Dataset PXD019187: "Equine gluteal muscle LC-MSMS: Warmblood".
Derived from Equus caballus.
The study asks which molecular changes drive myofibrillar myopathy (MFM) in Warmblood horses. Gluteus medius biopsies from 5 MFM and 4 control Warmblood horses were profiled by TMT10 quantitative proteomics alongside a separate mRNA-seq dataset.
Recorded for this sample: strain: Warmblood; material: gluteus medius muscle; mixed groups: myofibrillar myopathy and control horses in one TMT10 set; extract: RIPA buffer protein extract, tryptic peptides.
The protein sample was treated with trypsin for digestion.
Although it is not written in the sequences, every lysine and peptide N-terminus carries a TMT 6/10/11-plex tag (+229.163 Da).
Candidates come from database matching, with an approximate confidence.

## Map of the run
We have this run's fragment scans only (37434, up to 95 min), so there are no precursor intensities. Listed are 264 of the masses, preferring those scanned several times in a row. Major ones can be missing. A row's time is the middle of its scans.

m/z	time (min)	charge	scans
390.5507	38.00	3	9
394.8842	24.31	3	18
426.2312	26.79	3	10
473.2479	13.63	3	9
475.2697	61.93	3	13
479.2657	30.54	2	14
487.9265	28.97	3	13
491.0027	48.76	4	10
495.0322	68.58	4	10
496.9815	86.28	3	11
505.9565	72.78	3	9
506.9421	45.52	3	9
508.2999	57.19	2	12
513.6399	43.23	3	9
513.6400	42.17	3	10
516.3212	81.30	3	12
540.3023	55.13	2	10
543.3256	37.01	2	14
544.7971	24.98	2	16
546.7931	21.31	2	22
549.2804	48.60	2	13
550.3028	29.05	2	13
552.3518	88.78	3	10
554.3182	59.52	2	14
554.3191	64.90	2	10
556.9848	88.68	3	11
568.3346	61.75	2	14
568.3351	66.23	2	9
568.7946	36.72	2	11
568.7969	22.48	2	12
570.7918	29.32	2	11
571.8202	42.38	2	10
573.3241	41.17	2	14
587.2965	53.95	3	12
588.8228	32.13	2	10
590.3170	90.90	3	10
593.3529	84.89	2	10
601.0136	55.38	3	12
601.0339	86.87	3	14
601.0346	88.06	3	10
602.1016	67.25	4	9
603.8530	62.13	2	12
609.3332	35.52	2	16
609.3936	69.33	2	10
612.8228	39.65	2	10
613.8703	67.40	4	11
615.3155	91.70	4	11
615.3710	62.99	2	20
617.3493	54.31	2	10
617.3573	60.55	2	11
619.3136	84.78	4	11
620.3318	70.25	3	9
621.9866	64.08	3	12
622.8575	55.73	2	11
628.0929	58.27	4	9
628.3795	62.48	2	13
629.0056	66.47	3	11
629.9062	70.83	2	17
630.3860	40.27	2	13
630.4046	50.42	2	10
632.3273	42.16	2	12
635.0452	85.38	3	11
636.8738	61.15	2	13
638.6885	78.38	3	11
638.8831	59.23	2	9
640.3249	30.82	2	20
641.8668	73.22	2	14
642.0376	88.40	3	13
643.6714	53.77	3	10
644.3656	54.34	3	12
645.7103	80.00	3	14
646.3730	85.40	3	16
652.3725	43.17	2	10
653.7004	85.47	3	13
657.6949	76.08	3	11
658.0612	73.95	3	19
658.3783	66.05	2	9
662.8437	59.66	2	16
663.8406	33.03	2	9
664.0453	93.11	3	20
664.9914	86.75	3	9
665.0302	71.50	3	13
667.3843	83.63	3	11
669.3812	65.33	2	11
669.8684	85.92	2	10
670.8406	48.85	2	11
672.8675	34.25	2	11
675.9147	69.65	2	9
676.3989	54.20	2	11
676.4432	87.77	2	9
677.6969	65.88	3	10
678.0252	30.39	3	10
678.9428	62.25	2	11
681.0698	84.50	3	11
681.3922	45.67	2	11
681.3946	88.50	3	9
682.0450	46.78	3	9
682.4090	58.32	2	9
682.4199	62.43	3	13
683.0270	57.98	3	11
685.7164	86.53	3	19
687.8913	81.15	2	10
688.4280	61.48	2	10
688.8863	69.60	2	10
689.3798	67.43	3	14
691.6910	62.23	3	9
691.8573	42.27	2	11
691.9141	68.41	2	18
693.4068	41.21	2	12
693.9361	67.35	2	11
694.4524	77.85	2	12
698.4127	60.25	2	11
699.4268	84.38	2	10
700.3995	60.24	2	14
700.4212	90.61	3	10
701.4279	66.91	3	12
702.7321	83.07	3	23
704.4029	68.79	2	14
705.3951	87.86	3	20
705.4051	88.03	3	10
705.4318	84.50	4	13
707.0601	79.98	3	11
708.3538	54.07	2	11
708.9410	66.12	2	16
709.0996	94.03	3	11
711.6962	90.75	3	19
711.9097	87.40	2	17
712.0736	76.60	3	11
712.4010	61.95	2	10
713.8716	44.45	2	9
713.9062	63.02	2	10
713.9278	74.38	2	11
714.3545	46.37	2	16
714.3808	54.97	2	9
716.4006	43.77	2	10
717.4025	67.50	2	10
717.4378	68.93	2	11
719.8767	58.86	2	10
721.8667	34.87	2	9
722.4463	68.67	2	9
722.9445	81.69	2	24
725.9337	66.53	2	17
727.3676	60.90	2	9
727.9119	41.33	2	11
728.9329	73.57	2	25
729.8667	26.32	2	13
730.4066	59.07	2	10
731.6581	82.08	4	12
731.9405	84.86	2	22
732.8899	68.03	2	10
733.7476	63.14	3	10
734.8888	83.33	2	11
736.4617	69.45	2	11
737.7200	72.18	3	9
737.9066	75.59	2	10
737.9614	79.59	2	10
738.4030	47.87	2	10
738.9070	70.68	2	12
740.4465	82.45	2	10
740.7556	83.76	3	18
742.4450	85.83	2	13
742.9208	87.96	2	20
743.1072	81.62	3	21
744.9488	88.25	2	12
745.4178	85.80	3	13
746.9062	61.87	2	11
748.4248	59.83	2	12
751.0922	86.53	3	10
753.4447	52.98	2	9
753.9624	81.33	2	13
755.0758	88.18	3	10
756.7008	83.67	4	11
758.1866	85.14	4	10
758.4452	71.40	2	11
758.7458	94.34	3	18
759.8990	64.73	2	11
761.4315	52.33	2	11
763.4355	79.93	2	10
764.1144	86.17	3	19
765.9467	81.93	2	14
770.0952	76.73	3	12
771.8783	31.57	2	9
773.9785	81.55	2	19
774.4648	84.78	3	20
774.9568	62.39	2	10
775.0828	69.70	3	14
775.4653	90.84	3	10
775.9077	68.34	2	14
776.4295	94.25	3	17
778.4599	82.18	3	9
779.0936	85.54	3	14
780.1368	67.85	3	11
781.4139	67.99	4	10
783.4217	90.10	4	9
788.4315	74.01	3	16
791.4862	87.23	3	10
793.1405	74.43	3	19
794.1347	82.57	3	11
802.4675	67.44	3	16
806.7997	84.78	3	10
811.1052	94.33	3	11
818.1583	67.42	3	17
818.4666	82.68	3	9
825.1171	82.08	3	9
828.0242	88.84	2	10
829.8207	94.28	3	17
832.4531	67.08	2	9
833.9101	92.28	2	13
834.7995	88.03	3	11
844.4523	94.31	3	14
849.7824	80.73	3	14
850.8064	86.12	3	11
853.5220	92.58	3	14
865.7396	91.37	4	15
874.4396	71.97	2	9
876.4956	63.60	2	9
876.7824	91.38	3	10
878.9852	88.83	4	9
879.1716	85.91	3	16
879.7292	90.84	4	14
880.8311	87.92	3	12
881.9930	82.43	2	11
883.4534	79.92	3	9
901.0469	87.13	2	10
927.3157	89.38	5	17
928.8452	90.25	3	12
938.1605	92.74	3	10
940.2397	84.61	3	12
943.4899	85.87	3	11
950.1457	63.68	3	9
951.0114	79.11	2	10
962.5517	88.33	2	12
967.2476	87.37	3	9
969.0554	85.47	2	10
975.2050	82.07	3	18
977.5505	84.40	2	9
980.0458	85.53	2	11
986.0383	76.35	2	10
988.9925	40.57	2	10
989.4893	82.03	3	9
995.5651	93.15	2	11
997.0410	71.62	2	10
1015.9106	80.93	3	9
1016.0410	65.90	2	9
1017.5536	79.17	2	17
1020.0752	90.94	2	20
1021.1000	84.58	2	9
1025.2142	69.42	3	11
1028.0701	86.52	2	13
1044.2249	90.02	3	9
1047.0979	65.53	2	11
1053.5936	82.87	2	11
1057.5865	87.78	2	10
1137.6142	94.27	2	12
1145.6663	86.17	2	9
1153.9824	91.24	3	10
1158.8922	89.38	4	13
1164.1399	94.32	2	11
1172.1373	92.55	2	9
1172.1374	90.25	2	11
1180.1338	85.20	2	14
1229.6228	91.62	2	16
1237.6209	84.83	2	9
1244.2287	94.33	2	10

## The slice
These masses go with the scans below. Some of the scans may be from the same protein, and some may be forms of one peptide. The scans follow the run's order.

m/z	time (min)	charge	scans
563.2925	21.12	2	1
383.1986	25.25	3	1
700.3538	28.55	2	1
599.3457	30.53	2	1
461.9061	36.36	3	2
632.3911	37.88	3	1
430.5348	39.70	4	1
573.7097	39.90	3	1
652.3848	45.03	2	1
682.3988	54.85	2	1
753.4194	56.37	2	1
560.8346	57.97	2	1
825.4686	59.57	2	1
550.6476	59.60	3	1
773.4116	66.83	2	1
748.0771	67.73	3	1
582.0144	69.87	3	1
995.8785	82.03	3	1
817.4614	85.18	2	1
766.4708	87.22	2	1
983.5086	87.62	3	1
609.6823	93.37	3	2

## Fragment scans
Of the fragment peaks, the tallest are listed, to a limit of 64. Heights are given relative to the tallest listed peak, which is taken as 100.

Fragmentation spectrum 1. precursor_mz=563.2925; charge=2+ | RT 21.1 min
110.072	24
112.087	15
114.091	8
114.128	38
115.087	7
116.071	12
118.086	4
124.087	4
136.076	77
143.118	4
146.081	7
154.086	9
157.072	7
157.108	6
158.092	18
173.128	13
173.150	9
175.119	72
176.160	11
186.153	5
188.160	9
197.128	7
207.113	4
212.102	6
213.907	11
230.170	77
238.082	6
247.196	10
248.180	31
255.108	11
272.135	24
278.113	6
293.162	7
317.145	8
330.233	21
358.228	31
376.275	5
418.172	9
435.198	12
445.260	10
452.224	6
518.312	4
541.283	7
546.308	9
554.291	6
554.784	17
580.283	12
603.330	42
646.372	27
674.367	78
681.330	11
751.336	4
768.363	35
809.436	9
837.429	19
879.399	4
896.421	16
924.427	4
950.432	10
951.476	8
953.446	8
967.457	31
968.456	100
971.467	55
Peptide: QSTGAYNR
Confidence in the match: high
From: Leiomodin-1 (LMOD1, A0A9L0RRR6)
Peaks accounted for: 674.367 (b5); 230.170 (intact tag); 136.076 (Y immonium); 175.119 (y1); 603.330 (b4); 768.363 (y7); 358.228 (b1); 646.372 (a5); 272.135 (y2-NH3); 330.233 (a1); 837.429 (b6); 158.092 (y1-NH3); 554.784 (precursor-NH3²⁺); 112.087 (R-NH3 immonium); 435.198 (y3-NH3); 580.283 (y5); 681.330 (y6); 445.260 (b2); 546.308 (b3); 809.436 (a6); 951.476 (b7); 317.145 (STGA internal); 554.291 (precursor-H2O²⁺); 452.224 (y3); 157.108 (y1-H2O); 278.113 (YN internal); 751.336 (y7-NH3); 518.312 (a3)

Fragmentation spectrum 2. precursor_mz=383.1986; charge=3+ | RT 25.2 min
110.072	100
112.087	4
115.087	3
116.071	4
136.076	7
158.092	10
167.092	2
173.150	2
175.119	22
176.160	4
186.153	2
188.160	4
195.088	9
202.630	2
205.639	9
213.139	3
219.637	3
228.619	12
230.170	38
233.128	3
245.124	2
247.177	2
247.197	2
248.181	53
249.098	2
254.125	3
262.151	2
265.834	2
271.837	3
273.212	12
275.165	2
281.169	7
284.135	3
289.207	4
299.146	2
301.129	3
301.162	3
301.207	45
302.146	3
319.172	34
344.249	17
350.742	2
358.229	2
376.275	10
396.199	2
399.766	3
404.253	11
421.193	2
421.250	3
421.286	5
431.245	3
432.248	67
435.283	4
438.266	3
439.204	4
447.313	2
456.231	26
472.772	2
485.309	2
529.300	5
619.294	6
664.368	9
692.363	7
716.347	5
Peptide: AMPYHGSR
Confidence in the match: high
From: NADH dehydrogenase (ubiquinone) complex I, assembly factor 6 (NDUFAF6, A0A9L0SZV1)
Peaks accounted for: 110.072 (H immonium); 432.248 (b2); 301.207 (b1); 230.170 (intact tag); 319.172 (y3); 456.231 (y4); 175.119 (y1); 228.619 (y4²⁺); 273.212 (a1); 404.253 (a2); 158.092 (y1-NH3); 195.088 (HG internal); 664.368 (a4); 136.076 (Y immonium); 692.363 (b4); 619.294 (y5); 716.347 (y6); 529.300 (b3); 112.087 (R-NH3 immonium); 439.204 (y4-NH3); 302.146 (y3-NH3); 301.129 (YH internal); 301.162 (y3-H2O); 262.151 (y2); 245.124 (y2-NH3); 167.092 (HG-CO internal)

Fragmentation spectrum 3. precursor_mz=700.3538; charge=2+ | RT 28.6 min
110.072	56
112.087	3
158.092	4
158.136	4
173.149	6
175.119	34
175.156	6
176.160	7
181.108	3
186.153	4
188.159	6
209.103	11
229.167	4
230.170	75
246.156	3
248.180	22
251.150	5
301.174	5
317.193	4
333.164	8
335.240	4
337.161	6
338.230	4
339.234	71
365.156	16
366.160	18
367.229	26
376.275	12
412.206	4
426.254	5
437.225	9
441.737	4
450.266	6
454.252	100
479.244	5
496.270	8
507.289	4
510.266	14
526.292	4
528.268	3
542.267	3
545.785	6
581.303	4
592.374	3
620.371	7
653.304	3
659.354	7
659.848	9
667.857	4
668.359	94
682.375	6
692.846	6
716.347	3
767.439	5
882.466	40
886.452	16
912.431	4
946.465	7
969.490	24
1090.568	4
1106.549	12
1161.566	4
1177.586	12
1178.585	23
Peptide: HM(ox)GLFDHAAR
Confidence in the match: high
From: Isocitrate dehydrogenase [NAD] subunit, mitochondrial (IDH3A, A0A9L0SWI4)
Peaks accounted for: 454.252 (y4); 668.359 (precursor-CH4SO²⁺); 230.170 (intact tag); 339.234 (a1); 110.072 (H immonium); 882.466 (b6-CH4SO); 175.119 (y1); 367.229 (b1); 969.490 (y9-CH4SO); 886.452 (y8); 437.225 (y4-NH3); 620.371 (b4-CH4SO); 946.465 (b6); 450.266 (b2-CH4SO); 767.439 (b5-CH4SO); 158.092 (y1-NH3); 317.193 (y3); 507.289 (b3-CH4SO); 1090.568 (b8-CH4SO); 246.156 (y2); 542.267 (b7²⁺); 112.087 (R-NH3 immonium); 716.347 (y6)

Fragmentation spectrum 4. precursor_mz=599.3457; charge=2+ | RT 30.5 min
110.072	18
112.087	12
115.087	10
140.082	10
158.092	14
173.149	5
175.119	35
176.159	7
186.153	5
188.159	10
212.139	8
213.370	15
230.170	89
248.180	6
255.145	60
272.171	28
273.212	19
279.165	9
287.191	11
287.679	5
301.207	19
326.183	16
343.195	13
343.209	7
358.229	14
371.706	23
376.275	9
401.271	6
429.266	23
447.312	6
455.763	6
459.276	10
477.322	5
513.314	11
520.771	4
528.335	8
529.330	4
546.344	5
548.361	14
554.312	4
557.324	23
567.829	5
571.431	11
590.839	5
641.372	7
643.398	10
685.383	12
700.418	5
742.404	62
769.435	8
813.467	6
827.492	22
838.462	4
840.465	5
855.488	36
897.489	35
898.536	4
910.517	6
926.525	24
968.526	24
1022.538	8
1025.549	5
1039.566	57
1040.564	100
Peptide: AGAQQGLAPR
Confidence in the match: high
From: Coiled-coil domain containing 9B (CCDC9B, A0A9L0SUI3)
Peaks accounted for: 230.170 (intact tag); 742.404 (b6); 255.145 (y2-NH3); 855.488 (b7); 175.119 (y1); 897.489 (y9); 272.171 (y2); 926.525 (b8); 429.266 (b3); 557.324 (b4); 827.492 (a7); 273.212 (a1); 301.207 (b1); 326.183 (y3-NH3); 158.092 (y1-NH3); 358.229 (b2); 112.087 (R-NH3 immonium); 685.383 (b5); 513.314 (y5); 769.435 (y7); 641.372 (y6); 343.209 (y3); 401.271 (a3); 590.839 (precursor-NH3²⁺); 840.465 (y8); 898.536 (a8); 529.330 (a4); 838.462 (b7-NH3)

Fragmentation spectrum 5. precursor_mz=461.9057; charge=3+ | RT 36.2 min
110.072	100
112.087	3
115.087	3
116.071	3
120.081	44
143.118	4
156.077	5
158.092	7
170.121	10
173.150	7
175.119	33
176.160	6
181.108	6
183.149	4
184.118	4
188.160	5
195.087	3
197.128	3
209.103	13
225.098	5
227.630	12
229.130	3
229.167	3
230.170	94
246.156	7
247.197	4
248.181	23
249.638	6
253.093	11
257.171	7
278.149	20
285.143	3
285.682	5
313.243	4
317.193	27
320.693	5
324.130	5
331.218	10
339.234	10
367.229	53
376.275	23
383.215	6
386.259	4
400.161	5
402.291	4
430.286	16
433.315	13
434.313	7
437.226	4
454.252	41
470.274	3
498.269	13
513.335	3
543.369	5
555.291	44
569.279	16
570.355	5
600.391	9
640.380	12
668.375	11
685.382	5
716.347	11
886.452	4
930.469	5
Compared with scan 3, this peptide measures about 16.00 Da lighter. Recurring here: scan 3's b1, y1, y2, y3, y4, y6 and y8. Shifted by that mass: scan 3's b6 to 930.469.
Peptide: HMGLFDHAAR
Confidence in the match: high
From: Isocitrate dehydrogenase [NAD] subunit, mitochondrial (IDH3A, A0A9L0SWI4)
Peaks accounted for: 110.072 (H immonium); 230.170 (intact tag); 367.229 (b1); 120.081 (F immonium); 555.291 (b3); 454.252 (y4); 175.119 (y1); 317.193 (y3); 278.149 (b3²⁺); 569.279 (y5); 498.269 (b2); 209.103 (HA internal); 227.630 (y4²⁺); 640.380 (a4); 668.375 (b4); 716.347 (y6); 253.093 (DH internal); 339.234 (a1); 246.156 (y2); 158.092 (y1-NH3); 249.638 (b2²⁺); 181.108 (HA-CO internal); 225.098 (DH-CO internal); 324.130 (DHA internal); 930.469 (b6); 400.161 (FDH internal); 437.226 (y4-NH3); 184.118 (b1²⁺); 886.452 (y8); 285.143 (y5²⁺); 470.274 (a2); 229.130 (y2-NH3); 112.087 (R-NH3 immonium)

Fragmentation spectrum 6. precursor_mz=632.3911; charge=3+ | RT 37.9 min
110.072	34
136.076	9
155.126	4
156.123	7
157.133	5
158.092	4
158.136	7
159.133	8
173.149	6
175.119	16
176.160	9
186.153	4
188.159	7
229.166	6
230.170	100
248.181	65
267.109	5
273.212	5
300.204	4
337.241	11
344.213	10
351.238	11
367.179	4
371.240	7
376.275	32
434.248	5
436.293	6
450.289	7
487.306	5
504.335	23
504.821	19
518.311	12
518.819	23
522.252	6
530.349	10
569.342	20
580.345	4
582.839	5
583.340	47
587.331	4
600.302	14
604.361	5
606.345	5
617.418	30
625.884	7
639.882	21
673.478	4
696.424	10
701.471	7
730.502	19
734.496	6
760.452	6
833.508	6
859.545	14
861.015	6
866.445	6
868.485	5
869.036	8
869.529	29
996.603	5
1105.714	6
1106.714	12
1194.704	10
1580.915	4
Peptide: NKPTHEILQK
Confidence in the match: high
From: Phosphorylase b kinase regulatory subunit (PHKB, A0A3Q2HJD6)
Peaks accounted for: 230.170 (intact tag); 583.340 (b6²⁺); 110.072 (H immonium); 376.275 (y1); 617.418 (y3); 518.819 (b5²⁺); 504.335 (y2); 639.882 (b7²⁺); 730.502 (y4); 859.545 (y5); 351.238 (b2²⁺); 344.213 (b1); 696.424 (b8²⁺); 1194.704 (y8); 450.289 (b4²⁺); 701.471 (b2); 760.452 (b9²⁺); 487.306 (y2-NH3); 996.603 (y6); 673.478 (a2)

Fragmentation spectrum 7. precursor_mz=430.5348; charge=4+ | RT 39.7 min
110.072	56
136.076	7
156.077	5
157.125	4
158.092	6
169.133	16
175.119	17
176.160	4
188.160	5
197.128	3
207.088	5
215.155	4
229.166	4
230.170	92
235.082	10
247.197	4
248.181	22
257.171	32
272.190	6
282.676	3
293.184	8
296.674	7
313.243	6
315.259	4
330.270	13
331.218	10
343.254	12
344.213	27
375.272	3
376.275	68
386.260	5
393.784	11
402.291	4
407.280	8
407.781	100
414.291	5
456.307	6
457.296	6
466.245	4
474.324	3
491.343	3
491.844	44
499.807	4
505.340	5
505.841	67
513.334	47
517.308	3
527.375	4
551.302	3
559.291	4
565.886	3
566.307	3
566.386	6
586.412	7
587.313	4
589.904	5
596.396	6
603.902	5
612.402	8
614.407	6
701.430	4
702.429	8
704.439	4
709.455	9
Peptide: NLKPVPVHK
Confidence in the match: high
From: NADH:ubiquinone oxidoreductase subunit V3 (NDUFV3, A0A3Q2IDS9)
Peaks accounted for: 407.781 (b3²⁺); 230.170 (intact tag); 376.275 (y1); 505.841 (b5²⁺); 110.072 (H immonium); 513.334 (y2); 257.171 (y2²⁺); 344.213 (b1); 169.133 (PV-CO internal); 709.455 (y4); 612.402 (y3); 456.307 (b4²⁺); 457.296 (b2); 603.902 (b7²⁺); 197.128 (PV internal)

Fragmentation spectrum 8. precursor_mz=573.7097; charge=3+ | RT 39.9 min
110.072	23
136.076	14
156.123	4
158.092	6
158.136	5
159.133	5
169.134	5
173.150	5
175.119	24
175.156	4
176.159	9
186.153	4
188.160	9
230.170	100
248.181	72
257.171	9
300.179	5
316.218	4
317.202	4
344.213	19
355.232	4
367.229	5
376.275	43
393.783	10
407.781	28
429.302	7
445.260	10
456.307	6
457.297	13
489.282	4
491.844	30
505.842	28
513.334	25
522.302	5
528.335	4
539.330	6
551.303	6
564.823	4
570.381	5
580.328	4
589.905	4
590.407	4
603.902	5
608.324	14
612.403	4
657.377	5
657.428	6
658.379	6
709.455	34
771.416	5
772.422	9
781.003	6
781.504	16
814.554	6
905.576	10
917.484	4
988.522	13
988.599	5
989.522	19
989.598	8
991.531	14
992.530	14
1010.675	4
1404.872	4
Same neutral mass as scan 7, in a different charge state and at about the same time. Recurring here: that scan's b4²⁺, b5²⁺, b7²⁺, y1, y2, y2²⁺, y3 and y4.
Peptide: NLKPVPVHK
Confidence in the match: high
From: NADH:ubiquinone oxidoreductase subunit V3 (NDUFV3, A0A3Q2IDS9)
Peaks accounted for: 230.170 (intact tag); 376.275 (y1); 709.455 (y4); 407.781 (b3²⁺); 505.842 (b5²⁺); 513.334 (y2); 110.072 (H immonium); 344.213 (b1); 457.297 (b2); 905.576 (y6); 257.171 (y2²⁺); 429.302 (a2); 814.554 (b3); 456.307 (b4²⁺); 603.902 (b7²⁺); 355.232 (y4²⁺); 612.403 (y3); 316.218 (a1); 1010.675 (b5)
Probable co-eluting peptide: NLAENISR (2+, m/z 573.32): 175.119 (y1); 489.282 (y4); 528.335 (b3); 657.377 (b4); 771.416 (b5)

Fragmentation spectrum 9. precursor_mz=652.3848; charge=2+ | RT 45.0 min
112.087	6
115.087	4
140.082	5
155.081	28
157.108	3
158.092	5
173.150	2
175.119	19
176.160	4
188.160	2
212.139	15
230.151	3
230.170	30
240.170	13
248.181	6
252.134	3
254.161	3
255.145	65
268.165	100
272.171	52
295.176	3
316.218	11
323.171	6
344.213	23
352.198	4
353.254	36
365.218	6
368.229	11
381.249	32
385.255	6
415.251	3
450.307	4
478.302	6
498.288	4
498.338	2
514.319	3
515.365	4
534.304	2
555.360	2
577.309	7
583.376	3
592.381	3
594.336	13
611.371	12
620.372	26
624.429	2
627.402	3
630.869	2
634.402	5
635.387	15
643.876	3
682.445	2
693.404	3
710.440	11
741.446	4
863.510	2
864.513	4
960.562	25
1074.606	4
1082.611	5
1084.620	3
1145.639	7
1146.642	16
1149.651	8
Peptide: NPGLVPGPAPR
Confidence in the match: high
From: Coiled-coil domain containing 9B (CCDC9B, A0A9L0SUI3)
Peaks accounted for: 268.165 (PGL internal); 255.145 (y2-NH3); 272.171 (y2); 230.170 (intact tag); 960.562 (y10); 344.213 (b1); 175.119 (y1); 594.336 (y6); 611.371 (b4); 710.440 (b5); 316.218 (a1); 577.309 (y6-NH3); 323.171 (PGPA internal); 112.087 (R-NH3 immonium); 158.092 (y1-NH3); 864.513 (b7); 498.288 (b3); 254.161 (y2-H2O); 693.404 (y7); 583.376 (a4); 643.876 (precursor-NH3²⁺); 252.134 (PGP internal); 157.108 (y1-H2O); 863.510 (y9); 682.445 (a5)

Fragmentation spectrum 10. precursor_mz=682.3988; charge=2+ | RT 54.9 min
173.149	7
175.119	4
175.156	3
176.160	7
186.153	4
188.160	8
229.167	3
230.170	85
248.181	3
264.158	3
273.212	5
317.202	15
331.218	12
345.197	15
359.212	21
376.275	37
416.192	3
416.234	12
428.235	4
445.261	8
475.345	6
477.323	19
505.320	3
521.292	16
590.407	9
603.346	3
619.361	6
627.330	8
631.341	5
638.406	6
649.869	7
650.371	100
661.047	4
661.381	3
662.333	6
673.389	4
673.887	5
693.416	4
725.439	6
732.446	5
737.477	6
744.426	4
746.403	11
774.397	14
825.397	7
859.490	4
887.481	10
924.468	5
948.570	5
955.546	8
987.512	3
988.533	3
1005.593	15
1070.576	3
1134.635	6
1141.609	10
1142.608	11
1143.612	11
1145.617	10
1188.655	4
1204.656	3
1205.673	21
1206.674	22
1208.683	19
Peptide: EGPNFITK
Confidence in the match: high
From: Phosphorylase b kinase regulatory subunit (PHKB, A0A3Q2HJD6)
Peaks accounted for: 230.170 (intact tag); 376.275 (y1); 359.212 (b1); 477.323 (y2); 1005.593 (y7); 774.397 (b5); 331.218 (a1); 416.234 (b2); 746.403 (a5); 887.481 (b6); 590.407 (y3); 627.330 (b4); 737.477 (y4); 948.570 (y6); 673.887 (precursor-NH3²⁺); 859.490 (a6); 988.533 (b7); 416.192 (GPNF internal)

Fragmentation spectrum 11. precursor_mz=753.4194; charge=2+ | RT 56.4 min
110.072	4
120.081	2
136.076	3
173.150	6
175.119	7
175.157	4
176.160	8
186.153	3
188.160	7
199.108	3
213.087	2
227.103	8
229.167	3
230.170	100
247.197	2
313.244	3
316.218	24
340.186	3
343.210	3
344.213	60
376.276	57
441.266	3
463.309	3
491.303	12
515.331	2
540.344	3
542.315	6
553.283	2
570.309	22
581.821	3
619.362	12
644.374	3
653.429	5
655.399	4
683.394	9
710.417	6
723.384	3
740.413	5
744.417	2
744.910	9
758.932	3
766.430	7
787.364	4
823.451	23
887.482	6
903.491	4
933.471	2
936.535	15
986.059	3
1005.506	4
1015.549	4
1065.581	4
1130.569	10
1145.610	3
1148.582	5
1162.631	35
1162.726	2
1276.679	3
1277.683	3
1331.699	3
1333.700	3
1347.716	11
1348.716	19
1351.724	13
Peptide: NPELGFQDK
Confidence in the match: high
From: Phosphorylase b kinase regulatory subunit (PHKB, A0A3Q2HJD6)
Peaks accounted for: 230.170 (intact tag); 344.213 (b1); 376.276 (y1); 1162.631 (y8); 316.218 (a1); 823.451 (y5); 570.309 (b3); 936.535 (y6); 619.362 (y3); 491.303 (y2); 1130.569 (b8); 683.394 (b4); 744.910 (precursor-NH3²⁺); 227.103 (PE internal); 766.430 (y4); 887.482 (b6); 542.315 (a3); 740.413 (b5); 655.399 (a4); 1015.549 (b7); 1065.581 (y7); 199.108 (PE-CO internal); 723.384 (b5-NH3); 441.266 (b2); 581.821 (y8²⁺); 340.186 (PEL internal); 1145.610 (y8-NH3); 120.081 (F immonium); 553.283 (b3-NH3); 744.417 (precursor-H2O²⁺)

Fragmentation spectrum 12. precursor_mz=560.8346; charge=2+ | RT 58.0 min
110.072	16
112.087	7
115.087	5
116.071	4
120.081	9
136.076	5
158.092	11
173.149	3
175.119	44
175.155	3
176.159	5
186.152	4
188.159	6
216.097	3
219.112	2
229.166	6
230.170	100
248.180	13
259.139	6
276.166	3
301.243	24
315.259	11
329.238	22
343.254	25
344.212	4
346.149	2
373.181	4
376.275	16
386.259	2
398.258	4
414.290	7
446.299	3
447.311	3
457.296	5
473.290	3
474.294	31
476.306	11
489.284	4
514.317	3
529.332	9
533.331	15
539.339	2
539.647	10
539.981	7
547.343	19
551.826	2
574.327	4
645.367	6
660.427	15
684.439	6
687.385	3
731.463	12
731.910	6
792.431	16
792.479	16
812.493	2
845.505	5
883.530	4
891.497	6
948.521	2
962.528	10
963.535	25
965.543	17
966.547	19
Peptide: VFALANTR
Confidence in the match: high
From: Leiomodin-1 (LMOD1, A0A9L0RRR6)
Peaks accounted for: 230.170 (intact tag); 175.119 (y1); 301.243 (a1); 329.238 (b1); 547.343 (b3); 792.431 (y7); 660.427 (b4); 731.463 (b5); 476.306 (b2); 158.092 (y1-NH3); 120.081 (F immonium); 529.332 (b3-H2O); 112.087 (R-NH3 immonium); 645.367 (y6); 259.139 (y2-NH3); 845.505 (b6); 574.327 (y5); 373.181 (y3-NH3); 276.166 (y2); 551.826 (precursor-H2O²⁺)

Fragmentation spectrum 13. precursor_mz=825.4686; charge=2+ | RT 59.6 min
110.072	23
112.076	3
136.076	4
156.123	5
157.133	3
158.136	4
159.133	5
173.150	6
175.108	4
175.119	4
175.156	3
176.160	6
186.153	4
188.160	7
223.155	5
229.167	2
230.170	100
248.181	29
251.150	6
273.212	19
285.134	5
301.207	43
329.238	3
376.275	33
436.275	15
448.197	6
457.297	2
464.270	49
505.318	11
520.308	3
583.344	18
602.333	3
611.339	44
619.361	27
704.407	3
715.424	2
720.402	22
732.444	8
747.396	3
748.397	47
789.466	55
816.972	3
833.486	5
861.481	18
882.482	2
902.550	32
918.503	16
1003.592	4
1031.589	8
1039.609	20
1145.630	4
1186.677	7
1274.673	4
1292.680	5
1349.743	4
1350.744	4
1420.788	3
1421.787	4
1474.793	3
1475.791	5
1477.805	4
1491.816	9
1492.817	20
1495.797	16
Peptide: AYFHLGINEK
Confidence in the match: high
From: Phosphorylase b kinase regulatory subunit (PHKB, A0A3Q2HJD6)
Peaks accounted for: 230.170 (intact tag); 789.466 (y5); 464.270 (b2); 748.397 (b4); 611.339 (b3); 301.207 (b1); 376.275 (y1); 902.550 (y6); 619.361 (y3); 110.072 (H immonium); 720.402 (a4); 1039.609 (y7); 273.212 (a1); 861.481 (b5); 583.344 (a3); 918.503 (b6); 436.275 (a2); 505.318 (y2); 732.444 (y4); 1031.589 (b7); 1186.677 (y8); 251.150 (HL internal); 448.197 (YFH internal); 285.134 (FH internal); 223.155 (HL-CO internal); 833.486 (a5); 1350.744 (y9 isotope); 1003.592 (a7); 1349.743 (y9); 1145.630 (b8); 136.076 (Y immonium); 1274.673 (b9); 602.333 (y3-NH3); 520.308 (y7²⁺); 715.424 (y4-NH3)

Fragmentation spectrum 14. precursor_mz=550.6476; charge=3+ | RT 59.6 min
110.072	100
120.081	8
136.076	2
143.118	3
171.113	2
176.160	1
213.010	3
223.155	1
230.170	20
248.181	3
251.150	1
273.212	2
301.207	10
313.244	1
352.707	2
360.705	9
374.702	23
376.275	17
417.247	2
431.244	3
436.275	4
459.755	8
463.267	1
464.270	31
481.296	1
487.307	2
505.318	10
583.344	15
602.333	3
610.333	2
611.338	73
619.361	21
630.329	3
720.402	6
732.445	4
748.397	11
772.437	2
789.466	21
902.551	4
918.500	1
The same neutral mass as scan 13, in a different charge state and at about the same time. The peaks in common include that scan's b4, b6, y1, y2, y3, y4, y5 and y6.
Peptide: AYFHLGINEK
Confidence in the match: high
From: Phosphorylase b kinase regulatory subunit (PHKB, A0A3Q2HJD6)
Peaks accounted for: 110.072 (H immonium); 611.338 (b3); 464.270 (b2); 374.702 (b4²⁺); 789.466 (y5); 619.361 (y3); 230.170 (intact tag); 376.275 (y1); 583.344 (a3); 748.397 (b4); 505.318 (y2); 301.207 (b1); 459.755 (b6²⁺); 120.081 (F immonium); 720.402 (a4); 732.445 (y4); 902.551 (y6); 436.275 (a2); 143.118 (LG-CO internal); 602.333 (y3-NH3); 431.244 (b5²⁺); 273.212 (a1); 487.307 (y2-H2O); 171.113 (LG internal); 136.076 (Y immonium); 772.437 (y5-NH3); 223.155 (HL-CO internal); 918.500 (b6); 251.150 (HL internal)

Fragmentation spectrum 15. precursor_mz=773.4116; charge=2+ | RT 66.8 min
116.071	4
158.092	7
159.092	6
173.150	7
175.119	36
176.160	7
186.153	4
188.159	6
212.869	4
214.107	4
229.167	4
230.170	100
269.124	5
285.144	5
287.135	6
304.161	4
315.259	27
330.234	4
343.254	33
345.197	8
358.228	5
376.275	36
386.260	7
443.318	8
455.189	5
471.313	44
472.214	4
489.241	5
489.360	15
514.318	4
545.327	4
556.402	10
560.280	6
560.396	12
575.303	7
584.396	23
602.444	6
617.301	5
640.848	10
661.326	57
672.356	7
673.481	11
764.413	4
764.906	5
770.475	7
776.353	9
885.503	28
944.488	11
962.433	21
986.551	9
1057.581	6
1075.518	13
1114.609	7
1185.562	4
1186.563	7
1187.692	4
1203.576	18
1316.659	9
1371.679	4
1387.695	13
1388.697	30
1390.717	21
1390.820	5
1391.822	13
Peptide: LQIWDTAGQER
Confidence in the match: medium
Alternatives: LQLWDTAGQER (very low)
These differ only by I and L, which have the same mass.
From: small monomeric GTPase (RAB1B, A0A9L0SHZ8)
Peaks accounted for, taking the likeliest candidate: 230.170 (intact tag); 661.326 (y6); 471.313 (b2); 175.119 (y1); 343.254 (b1); 885.503 (b5); 315.259 (a1); 584.396 (b3); 962.433 (y8); 1203.576 (y10); 1075.518 (y9); 556.402 (a3); 986.551 (b6); 776.353 (y7); 443.318 (a2); 158.092 (y1-NH3); 770.475 (b4); 1114.609 (b8); 1057.581 (b7); 560.280 (y5); 159.092 (W immonium); 287.135 (y2-NH3); 764.906 (precursor-NH3²⁺); 489.241 (y4); 764.413 (precursor-H2O²⁺); 472.214 (y4-NH3); 1185.562 (y10-H2O); 304.161 (y2)

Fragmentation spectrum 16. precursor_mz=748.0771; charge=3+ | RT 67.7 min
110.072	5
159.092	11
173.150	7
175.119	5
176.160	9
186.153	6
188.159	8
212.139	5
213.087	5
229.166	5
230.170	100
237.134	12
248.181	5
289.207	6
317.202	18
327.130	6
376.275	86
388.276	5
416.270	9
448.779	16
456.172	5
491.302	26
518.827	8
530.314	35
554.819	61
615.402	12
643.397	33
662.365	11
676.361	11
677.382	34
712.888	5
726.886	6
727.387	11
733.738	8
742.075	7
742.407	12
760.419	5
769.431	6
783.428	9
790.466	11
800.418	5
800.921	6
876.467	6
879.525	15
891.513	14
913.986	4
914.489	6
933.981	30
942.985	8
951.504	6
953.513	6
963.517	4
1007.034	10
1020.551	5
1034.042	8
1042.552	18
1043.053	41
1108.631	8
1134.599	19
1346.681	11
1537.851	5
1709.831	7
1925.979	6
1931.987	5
Peptide: SVNLPRPDNETLWDK
Confidence in the match: high
From: Phosphorylase b kinase regulatory subunit (PHKB, A0A3Q2HJD6)
Peaks accounted for: 230.170 (intact tag); 376.275 (y1); 554.819 (b8²⁺); 530.314 (b3); 677.382 (y3); 643.397 (b4); 933.981 (b14²⁺); 491.302 (y2); 1134.599 (y7); 317.202 (b1); 448.779 (b6²⁺); 879.525 (b6-NH3); 891.513 (y5); 615.402 (a4); 742.407 (precursor-NH3³⁺); 159.092 (W immonium); 790.466 (y4); 1346.681 (y9); 676.361 (b10²⁺); 727.387 (b11²⁺ isotope); 416.270 (b2); 783.428 (b12²⁺); 1108.631 (b8); 742.075 (precursor-H2O³⁺); 327.130 (PDN internal); 800.921 (y11²⁺ isotope); 726.886 (b11²⁺); 876.467 (b13²⁺); 289.207 (a1); 914.489 (y13²⁺ isotope); 388.276 (a2); 1020.551 (y6); 456.172 (PDNE internal); 213.087 (PD internal); 800.418 (y11²⁺); 913.986 (y13²⁺); 963.517 (y14²⁺)

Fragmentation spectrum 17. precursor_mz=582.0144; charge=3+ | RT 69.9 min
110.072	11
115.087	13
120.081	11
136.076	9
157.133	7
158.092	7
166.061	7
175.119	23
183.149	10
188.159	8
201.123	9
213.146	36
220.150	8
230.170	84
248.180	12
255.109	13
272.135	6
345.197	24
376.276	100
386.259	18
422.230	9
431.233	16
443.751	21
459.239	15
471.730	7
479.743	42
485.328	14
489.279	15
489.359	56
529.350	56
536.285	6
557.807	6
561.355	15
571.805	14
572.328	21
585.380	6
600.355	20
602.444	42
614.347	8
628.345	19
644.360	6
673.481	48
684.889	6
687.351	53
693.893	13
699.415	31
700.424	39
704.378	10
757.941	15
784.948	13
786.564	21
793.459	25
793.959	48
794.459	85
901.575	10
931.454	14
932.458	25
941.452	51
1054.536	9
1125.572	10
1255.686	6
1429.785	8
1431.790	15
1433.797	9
Peptide: DNLDRDIALLK
Confidence in the match: high
From: Prothrombin (F2, F7BFJ1)
Peaks accounted for: 376.276 (y1); 230.170 (intact tag); 489.359 (y2); 529.350 (y7²⁺); 687.351 (b4); 941.452 (b6-NH3); 673.481 (y4); 602.444 (y3); 479.743 (b6²⁺); 700.424 (y10²⁺); 345.197 (b1); 572.328 (b3); 786.564 (y5); 628.345 (b9²⁺); 459.239 (b2); 571.805 (b8²⁺); 1125.572 (b8-NH3); 422.230 (b5²⁺); 1054.536 (b7-NH3); 1255.686 (b9); 536.285 (b7²⁺); 684.889 (b10²⁺); 272.135 (DR internal)

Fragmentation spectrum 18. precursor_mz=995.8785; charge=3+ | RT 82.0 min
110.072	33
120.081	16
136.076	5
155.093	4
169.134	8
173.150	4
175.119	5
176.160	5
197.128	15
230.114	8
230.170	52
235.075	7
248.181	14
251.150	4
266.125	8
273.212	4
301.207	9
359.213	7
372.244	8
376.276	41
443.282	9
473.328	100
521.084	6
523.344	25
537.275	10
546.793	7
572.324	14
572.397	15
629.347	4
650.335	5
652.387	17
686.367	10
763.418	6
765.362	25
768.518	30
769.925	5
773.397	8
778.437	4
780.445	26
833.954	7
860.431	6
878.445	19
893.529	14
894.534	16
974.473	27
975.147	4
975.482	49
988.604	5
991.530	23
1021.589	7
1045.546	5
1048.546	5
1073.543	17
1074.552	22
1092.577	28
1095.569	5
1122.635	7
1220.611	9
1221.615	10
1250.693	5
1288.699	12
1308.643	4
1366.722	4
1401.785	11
Peptide: EYQDLLTPVLHQTTEGYPVVPK
Confidence in the match: high
From: Phosphorylase b kinase regulatory subunit (PHKB, A0A3Q2HJD6)
Peaks accounted for: 473.328 (y2); 230.170 (intact tag); 376.276 (y1); 110.072 (H immonium); 768.518 (y5); 1092.577 (b7); 765.362 (b4); 991.530 (b6); 878.445 (b5); 572.397 (y3); 197.128 (PV internal); 1288.699 (b9); 1401.785 (b10); 266.125 (HQ internal); 169.134 (PV-CO internal); 230.114 (QT internal); 833.954 (b12²⁺); 359.213 (b1); 860.431 (b5-H2O); 769.925 (b11²⁺); 650.335 (b3); 136.076 (Y immonium); 988.604 (y7); 251.150 (LH internal)

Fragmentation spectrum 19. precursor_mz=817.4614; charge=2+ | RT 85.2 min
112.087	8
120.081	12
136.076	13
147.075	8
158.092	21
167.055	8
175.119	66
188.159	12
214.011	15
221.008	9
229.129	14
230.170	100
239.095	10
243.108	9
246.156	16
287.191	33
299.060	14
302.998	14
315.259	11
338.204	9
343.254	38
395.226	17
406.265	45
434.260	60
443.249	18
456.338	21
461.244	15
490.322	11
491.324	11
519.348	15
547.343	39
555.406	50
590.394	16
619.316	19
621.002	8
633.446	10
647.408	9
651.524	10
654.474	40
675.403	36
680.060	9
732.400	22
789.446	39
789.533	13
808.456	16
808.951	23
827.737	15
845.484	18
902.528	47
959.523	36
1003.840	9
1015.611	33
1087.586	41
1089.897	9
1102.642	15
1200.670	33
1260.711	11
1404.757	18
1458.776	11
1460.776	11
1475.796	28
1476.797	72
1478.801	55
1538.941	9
Peptide: GFLQNLLSASQAR
Confidence in the match: high
From: Fumarylacetoacetase (FAH, A0A9L0TTK0)
Peaks accounted for: 230.170 (intact tag); 175.119 (y1); 434.260 (b2); 902.528 (b6); 406.265 (a2); 1087.586 (y10); 547.343 (b3); 789.446 (b5); 675.403 (b4); 959.523 (y9); 287.191 (b1); 1015.611 (b7); 1200.670 (y11); 808.951 (precursor-NH3²⁺); 732.400 (y7); 158.092 (y1-NH3); 619.316 (y6); 845.484 (y8); 246.156 (y2); 808.456 (precursor-H2O²⁺); 461.244 (y4); 519.348 (a3); 1102.642 (b8); 229.129 (y2-NH3); 120.081 (F immonium); 1260.711 (b10); 647.408 (a4); 243.108 (QN internal); 112.087 (R-NH3 immonium)

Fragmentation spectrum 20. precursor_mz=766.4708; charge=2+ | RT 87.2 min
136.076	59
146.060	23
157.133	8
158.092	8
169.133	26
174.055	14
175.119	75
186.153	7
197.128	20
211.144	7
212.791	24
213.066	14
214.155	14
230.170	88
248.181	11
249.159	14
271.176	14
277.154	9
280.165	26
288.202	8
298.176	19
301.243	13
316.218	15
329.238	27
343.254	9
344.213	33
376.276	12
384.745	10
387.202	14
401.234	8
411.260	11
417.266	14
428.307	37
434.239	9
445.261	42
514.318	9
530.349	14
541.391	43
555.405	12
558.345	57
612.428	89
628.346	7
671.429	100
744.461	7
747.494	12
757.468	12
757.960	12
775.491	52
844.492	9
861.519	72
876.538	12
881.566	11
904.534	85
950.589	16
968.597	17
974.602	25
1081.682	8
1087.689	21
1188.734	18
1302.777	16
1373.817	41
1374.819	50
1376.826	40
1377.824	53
Peptide: NTLLPLSLYIR
Confidence in the match: high
From: NADH dehydrogenase (ubiquinone) complex I, assembly factor 6 (NDUFAF6, A0A9L0SZV1)
Peaks accounted for: 671.429 (b4); 230.170 (intact tag); 175.119 (y1); 861.519 (y7); 136.076 (Y immonium); 558.345 (b3); 445.261 (b2); 344.213 (b1); 280.165 (PLS-H2O internal); 974.602 (y8); 1087.689 (y9); 298.176 (PLS internal); 1188.734 (y10); 968.597 (b7); 950.589 (b7-H2O); 316.218 (a1); 271.176 (y2-NH3); 530.349 (a3); 249.159 (LY-CO internal); 417.266 (a2); 757.960 (precursor-NH3²⁺); 757.468 (precursor-H2O²⁺); 881.566 (b6); 411.260 (LPLS internal); 434.239 (y3-NH3); 277.154 (LY internal); 844.492 (y7-NH3); 1081.682 (b8); 158.092 (y1-NH3); 288.202 (y2); 211.144 (LP internal)

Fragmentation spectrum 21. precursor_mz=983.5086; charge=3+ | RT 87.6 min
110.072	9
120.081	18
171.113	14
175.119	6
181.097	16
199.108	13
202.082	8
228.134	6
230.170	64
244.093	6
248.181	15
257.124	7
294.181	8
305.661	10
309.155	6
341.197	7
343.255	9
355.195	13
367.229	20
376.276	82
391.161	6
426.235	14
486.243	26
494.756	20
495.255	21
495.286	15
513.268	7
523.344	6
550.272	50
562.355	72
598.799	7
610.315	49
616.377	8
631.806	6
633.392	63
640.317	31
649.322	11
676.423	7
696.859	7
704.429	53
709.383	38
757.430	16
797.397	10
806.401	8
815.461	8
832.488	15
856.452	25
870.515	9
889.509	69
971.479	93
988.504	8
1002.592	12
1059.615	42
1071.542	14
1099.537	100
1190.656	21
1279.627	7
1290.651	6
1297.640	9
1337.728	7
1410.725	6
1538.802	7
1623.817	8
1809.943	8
Peptide: HQDVFDQPTLNSFMGLGQAAWK
Confidence in the match: high
From: Fumarylacetoacetase (FAH, A0A9L0TTK0)
Peaks accounted for: 1099.537 (b7); 971.479 (b6); 376.276 (y1); 562.355 (y2); 889.509 (y6); 230.170 (intact tag); 633.392 (y3); 704.429 (y4); 550.272 (b7²⁺); 610.315 (b3); 1059.615 (y8); 709.383 (b4); 640.317 (b9-H2O²⁺); 486.243 (b6²⁺); 856.452 (b5); 1190.656 (y9); 367.229 (b1); 120.081 (F immonium); 181.097 (PT-H2O internal); 495.286 (b2); 832.488 (y5); 426.235 (PTLN internal); 1071.542 (a7); 171.113 (GL internal); 355.195 (b4²⁺); 199.108 (PT internal); 1002.592 (y7); 649.322 (b9²⁺); 305.661 (b3²⁺); 797.397 (b12-H2O²⁺); 110.072 (H immonium); 1297.640 (b9); 806.401 (b12²⁺); 815.461 (y5-NH3); 202.082 (NS internal); 598.799 (b8²⁺); 257.124 (GQA internal); 696.859 (b10-H2O²⁺); 1337.728 (y10); 513.268 (PTLNS internal); 1279.627 (b9-H2O); 1538.802 (y12); 1410.725 (b10); 228.134 (LN internal); 244.093 (QD internal); 391.161 (FDQ internal)

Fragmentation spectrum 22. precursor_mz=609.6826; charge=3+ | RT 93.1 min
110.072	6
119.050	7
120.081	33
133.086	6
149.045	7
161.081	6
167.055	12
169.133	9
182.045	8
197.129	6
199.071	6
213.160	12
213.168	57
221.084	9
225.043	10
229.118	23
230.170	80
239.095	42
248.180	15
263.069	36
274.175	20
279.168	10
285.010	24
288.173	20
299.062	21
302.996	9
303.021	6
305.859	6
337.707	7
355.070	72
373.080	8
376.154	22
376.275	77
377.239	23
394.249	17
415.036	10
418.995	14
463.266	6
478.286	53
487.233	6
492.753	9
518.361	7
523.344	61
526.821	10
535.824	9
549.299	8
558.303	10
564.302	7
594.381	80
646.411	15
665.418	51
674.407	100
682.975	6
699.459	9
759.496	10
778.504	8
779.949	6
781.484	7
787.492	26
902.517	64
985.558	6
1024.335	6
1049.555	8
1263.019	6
Peptide: FTPVLDM(ox)LAAFK
Confidence in the match: high
From: Phosphorylase b kinase regulatory subunit (PHKB, A0A3Q2HJD6)
Peaks accounted for: 674.407 (b4); 594.381 (y3); 230.170 (intact tag); 376.275 (y1); 902.517 (b6); 523.344 (y2); 478.286 (b2); 665.418 (y4); 263.069 (DM(ox) internal); 120.081 (F immonium); 787.492 (b5); 229.118 (LD internal); 377.239 (b1); 376.154 (LDM(ox) internal); 646.411 (a4); 213.160 (VL internal); 759.496 (a5); 169.133 (PV-CO internal); 778.504 (y5); 1049.555 (b7); 197.129 (PV internal); 985.558 (b7-CH4SO)

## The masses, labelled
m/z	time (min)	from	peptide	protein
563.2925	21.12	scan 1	QSTGAYNR	LMOD1
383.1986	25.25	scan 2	AMPYHGSR	NDUFAF6
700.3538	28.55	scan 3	HM(ox)GLFDHAAR	IDH3A
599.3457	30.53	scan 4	AGAQQGLAPR	CCDC9B
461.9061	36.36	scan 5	HMGLFDHAAR	IDH3A
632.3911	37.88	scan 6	NKPTHEILQK	PHKB
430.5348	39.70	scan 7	NLKPVPVHK	NDUFV3
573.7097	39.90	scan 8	NLKPVPVHK	NDUFV3
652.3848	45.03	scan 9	NPGLVPGPAPR	CCDC9B
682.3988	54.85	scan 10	EGPNFITK	PHKB
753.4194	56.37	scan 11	NPELGFQDK	PHKB
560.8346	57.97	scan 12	VFALANTR	LMOD1
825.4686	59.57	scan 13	AYFHLGINEK	PHKB
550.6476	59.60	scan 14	AYFHLGINEK	PHKB
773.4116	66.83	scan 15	LQIWDTAGQER (I or L uncertain)	RAB1B
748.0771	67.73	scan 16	SVNLPRPDNETLWDK	PHKB
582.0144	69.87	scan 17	DNLDRDIALLK	Prothrombin (F7BFJ1)
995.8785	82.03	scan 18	EYQDLLTPVLHQTTEGYPVVPK	PHKB
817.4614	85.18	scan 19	GFLQNLLSASQAR	FAH
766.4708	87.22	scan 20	NTLLPLSLYIR	NDUFAF6
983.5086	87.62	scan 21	HQDVFDQPTLNSFMGLGQAAWK	FAH
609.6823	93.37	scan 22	FTPVLDM(ox)LAAFK	PHKB

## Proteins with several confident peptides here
- Scans 1 and 12: 2 peptides of Leiomodin-1 (LMOD1, A0A9L0RRR6). These scans cover residues 164-171 and 444-451 of its 681 residues.
- Scans 2 and 20: 2 peptides of NADH dehydrogenase (ubiquinone) complex I, assembly factor 6 (NDUFAF6, A0A9L0SZV1). These scans cover residues 262-269 and 360-370 of its 376 residues.
- Scans 4 and 9: 2 peptides of Coiled-coil domain containing 9B (CCDC9B, A0A9L0SUI3). These scans cover residues 245-255 and 531-540 of its 570 residues.
- Scans 6, 10, 11, 13, 14, 16, 18 and 22: 7 peptides of Phosphorylase b kinase regulatory subunit (PHKB, A0A3Q2HJD6). These scans cover residues 34-48, 387-408, 537-546, 631-642, 721-730, 751-758 and 1013-1021 of its 1093 residues.
- Scans 19 and 21: 2 peptides of Fumarylacetoacetase (FAH, A0A9L0TTK0). These scans cover residues 58-79 and 83-95 of its 419 residues.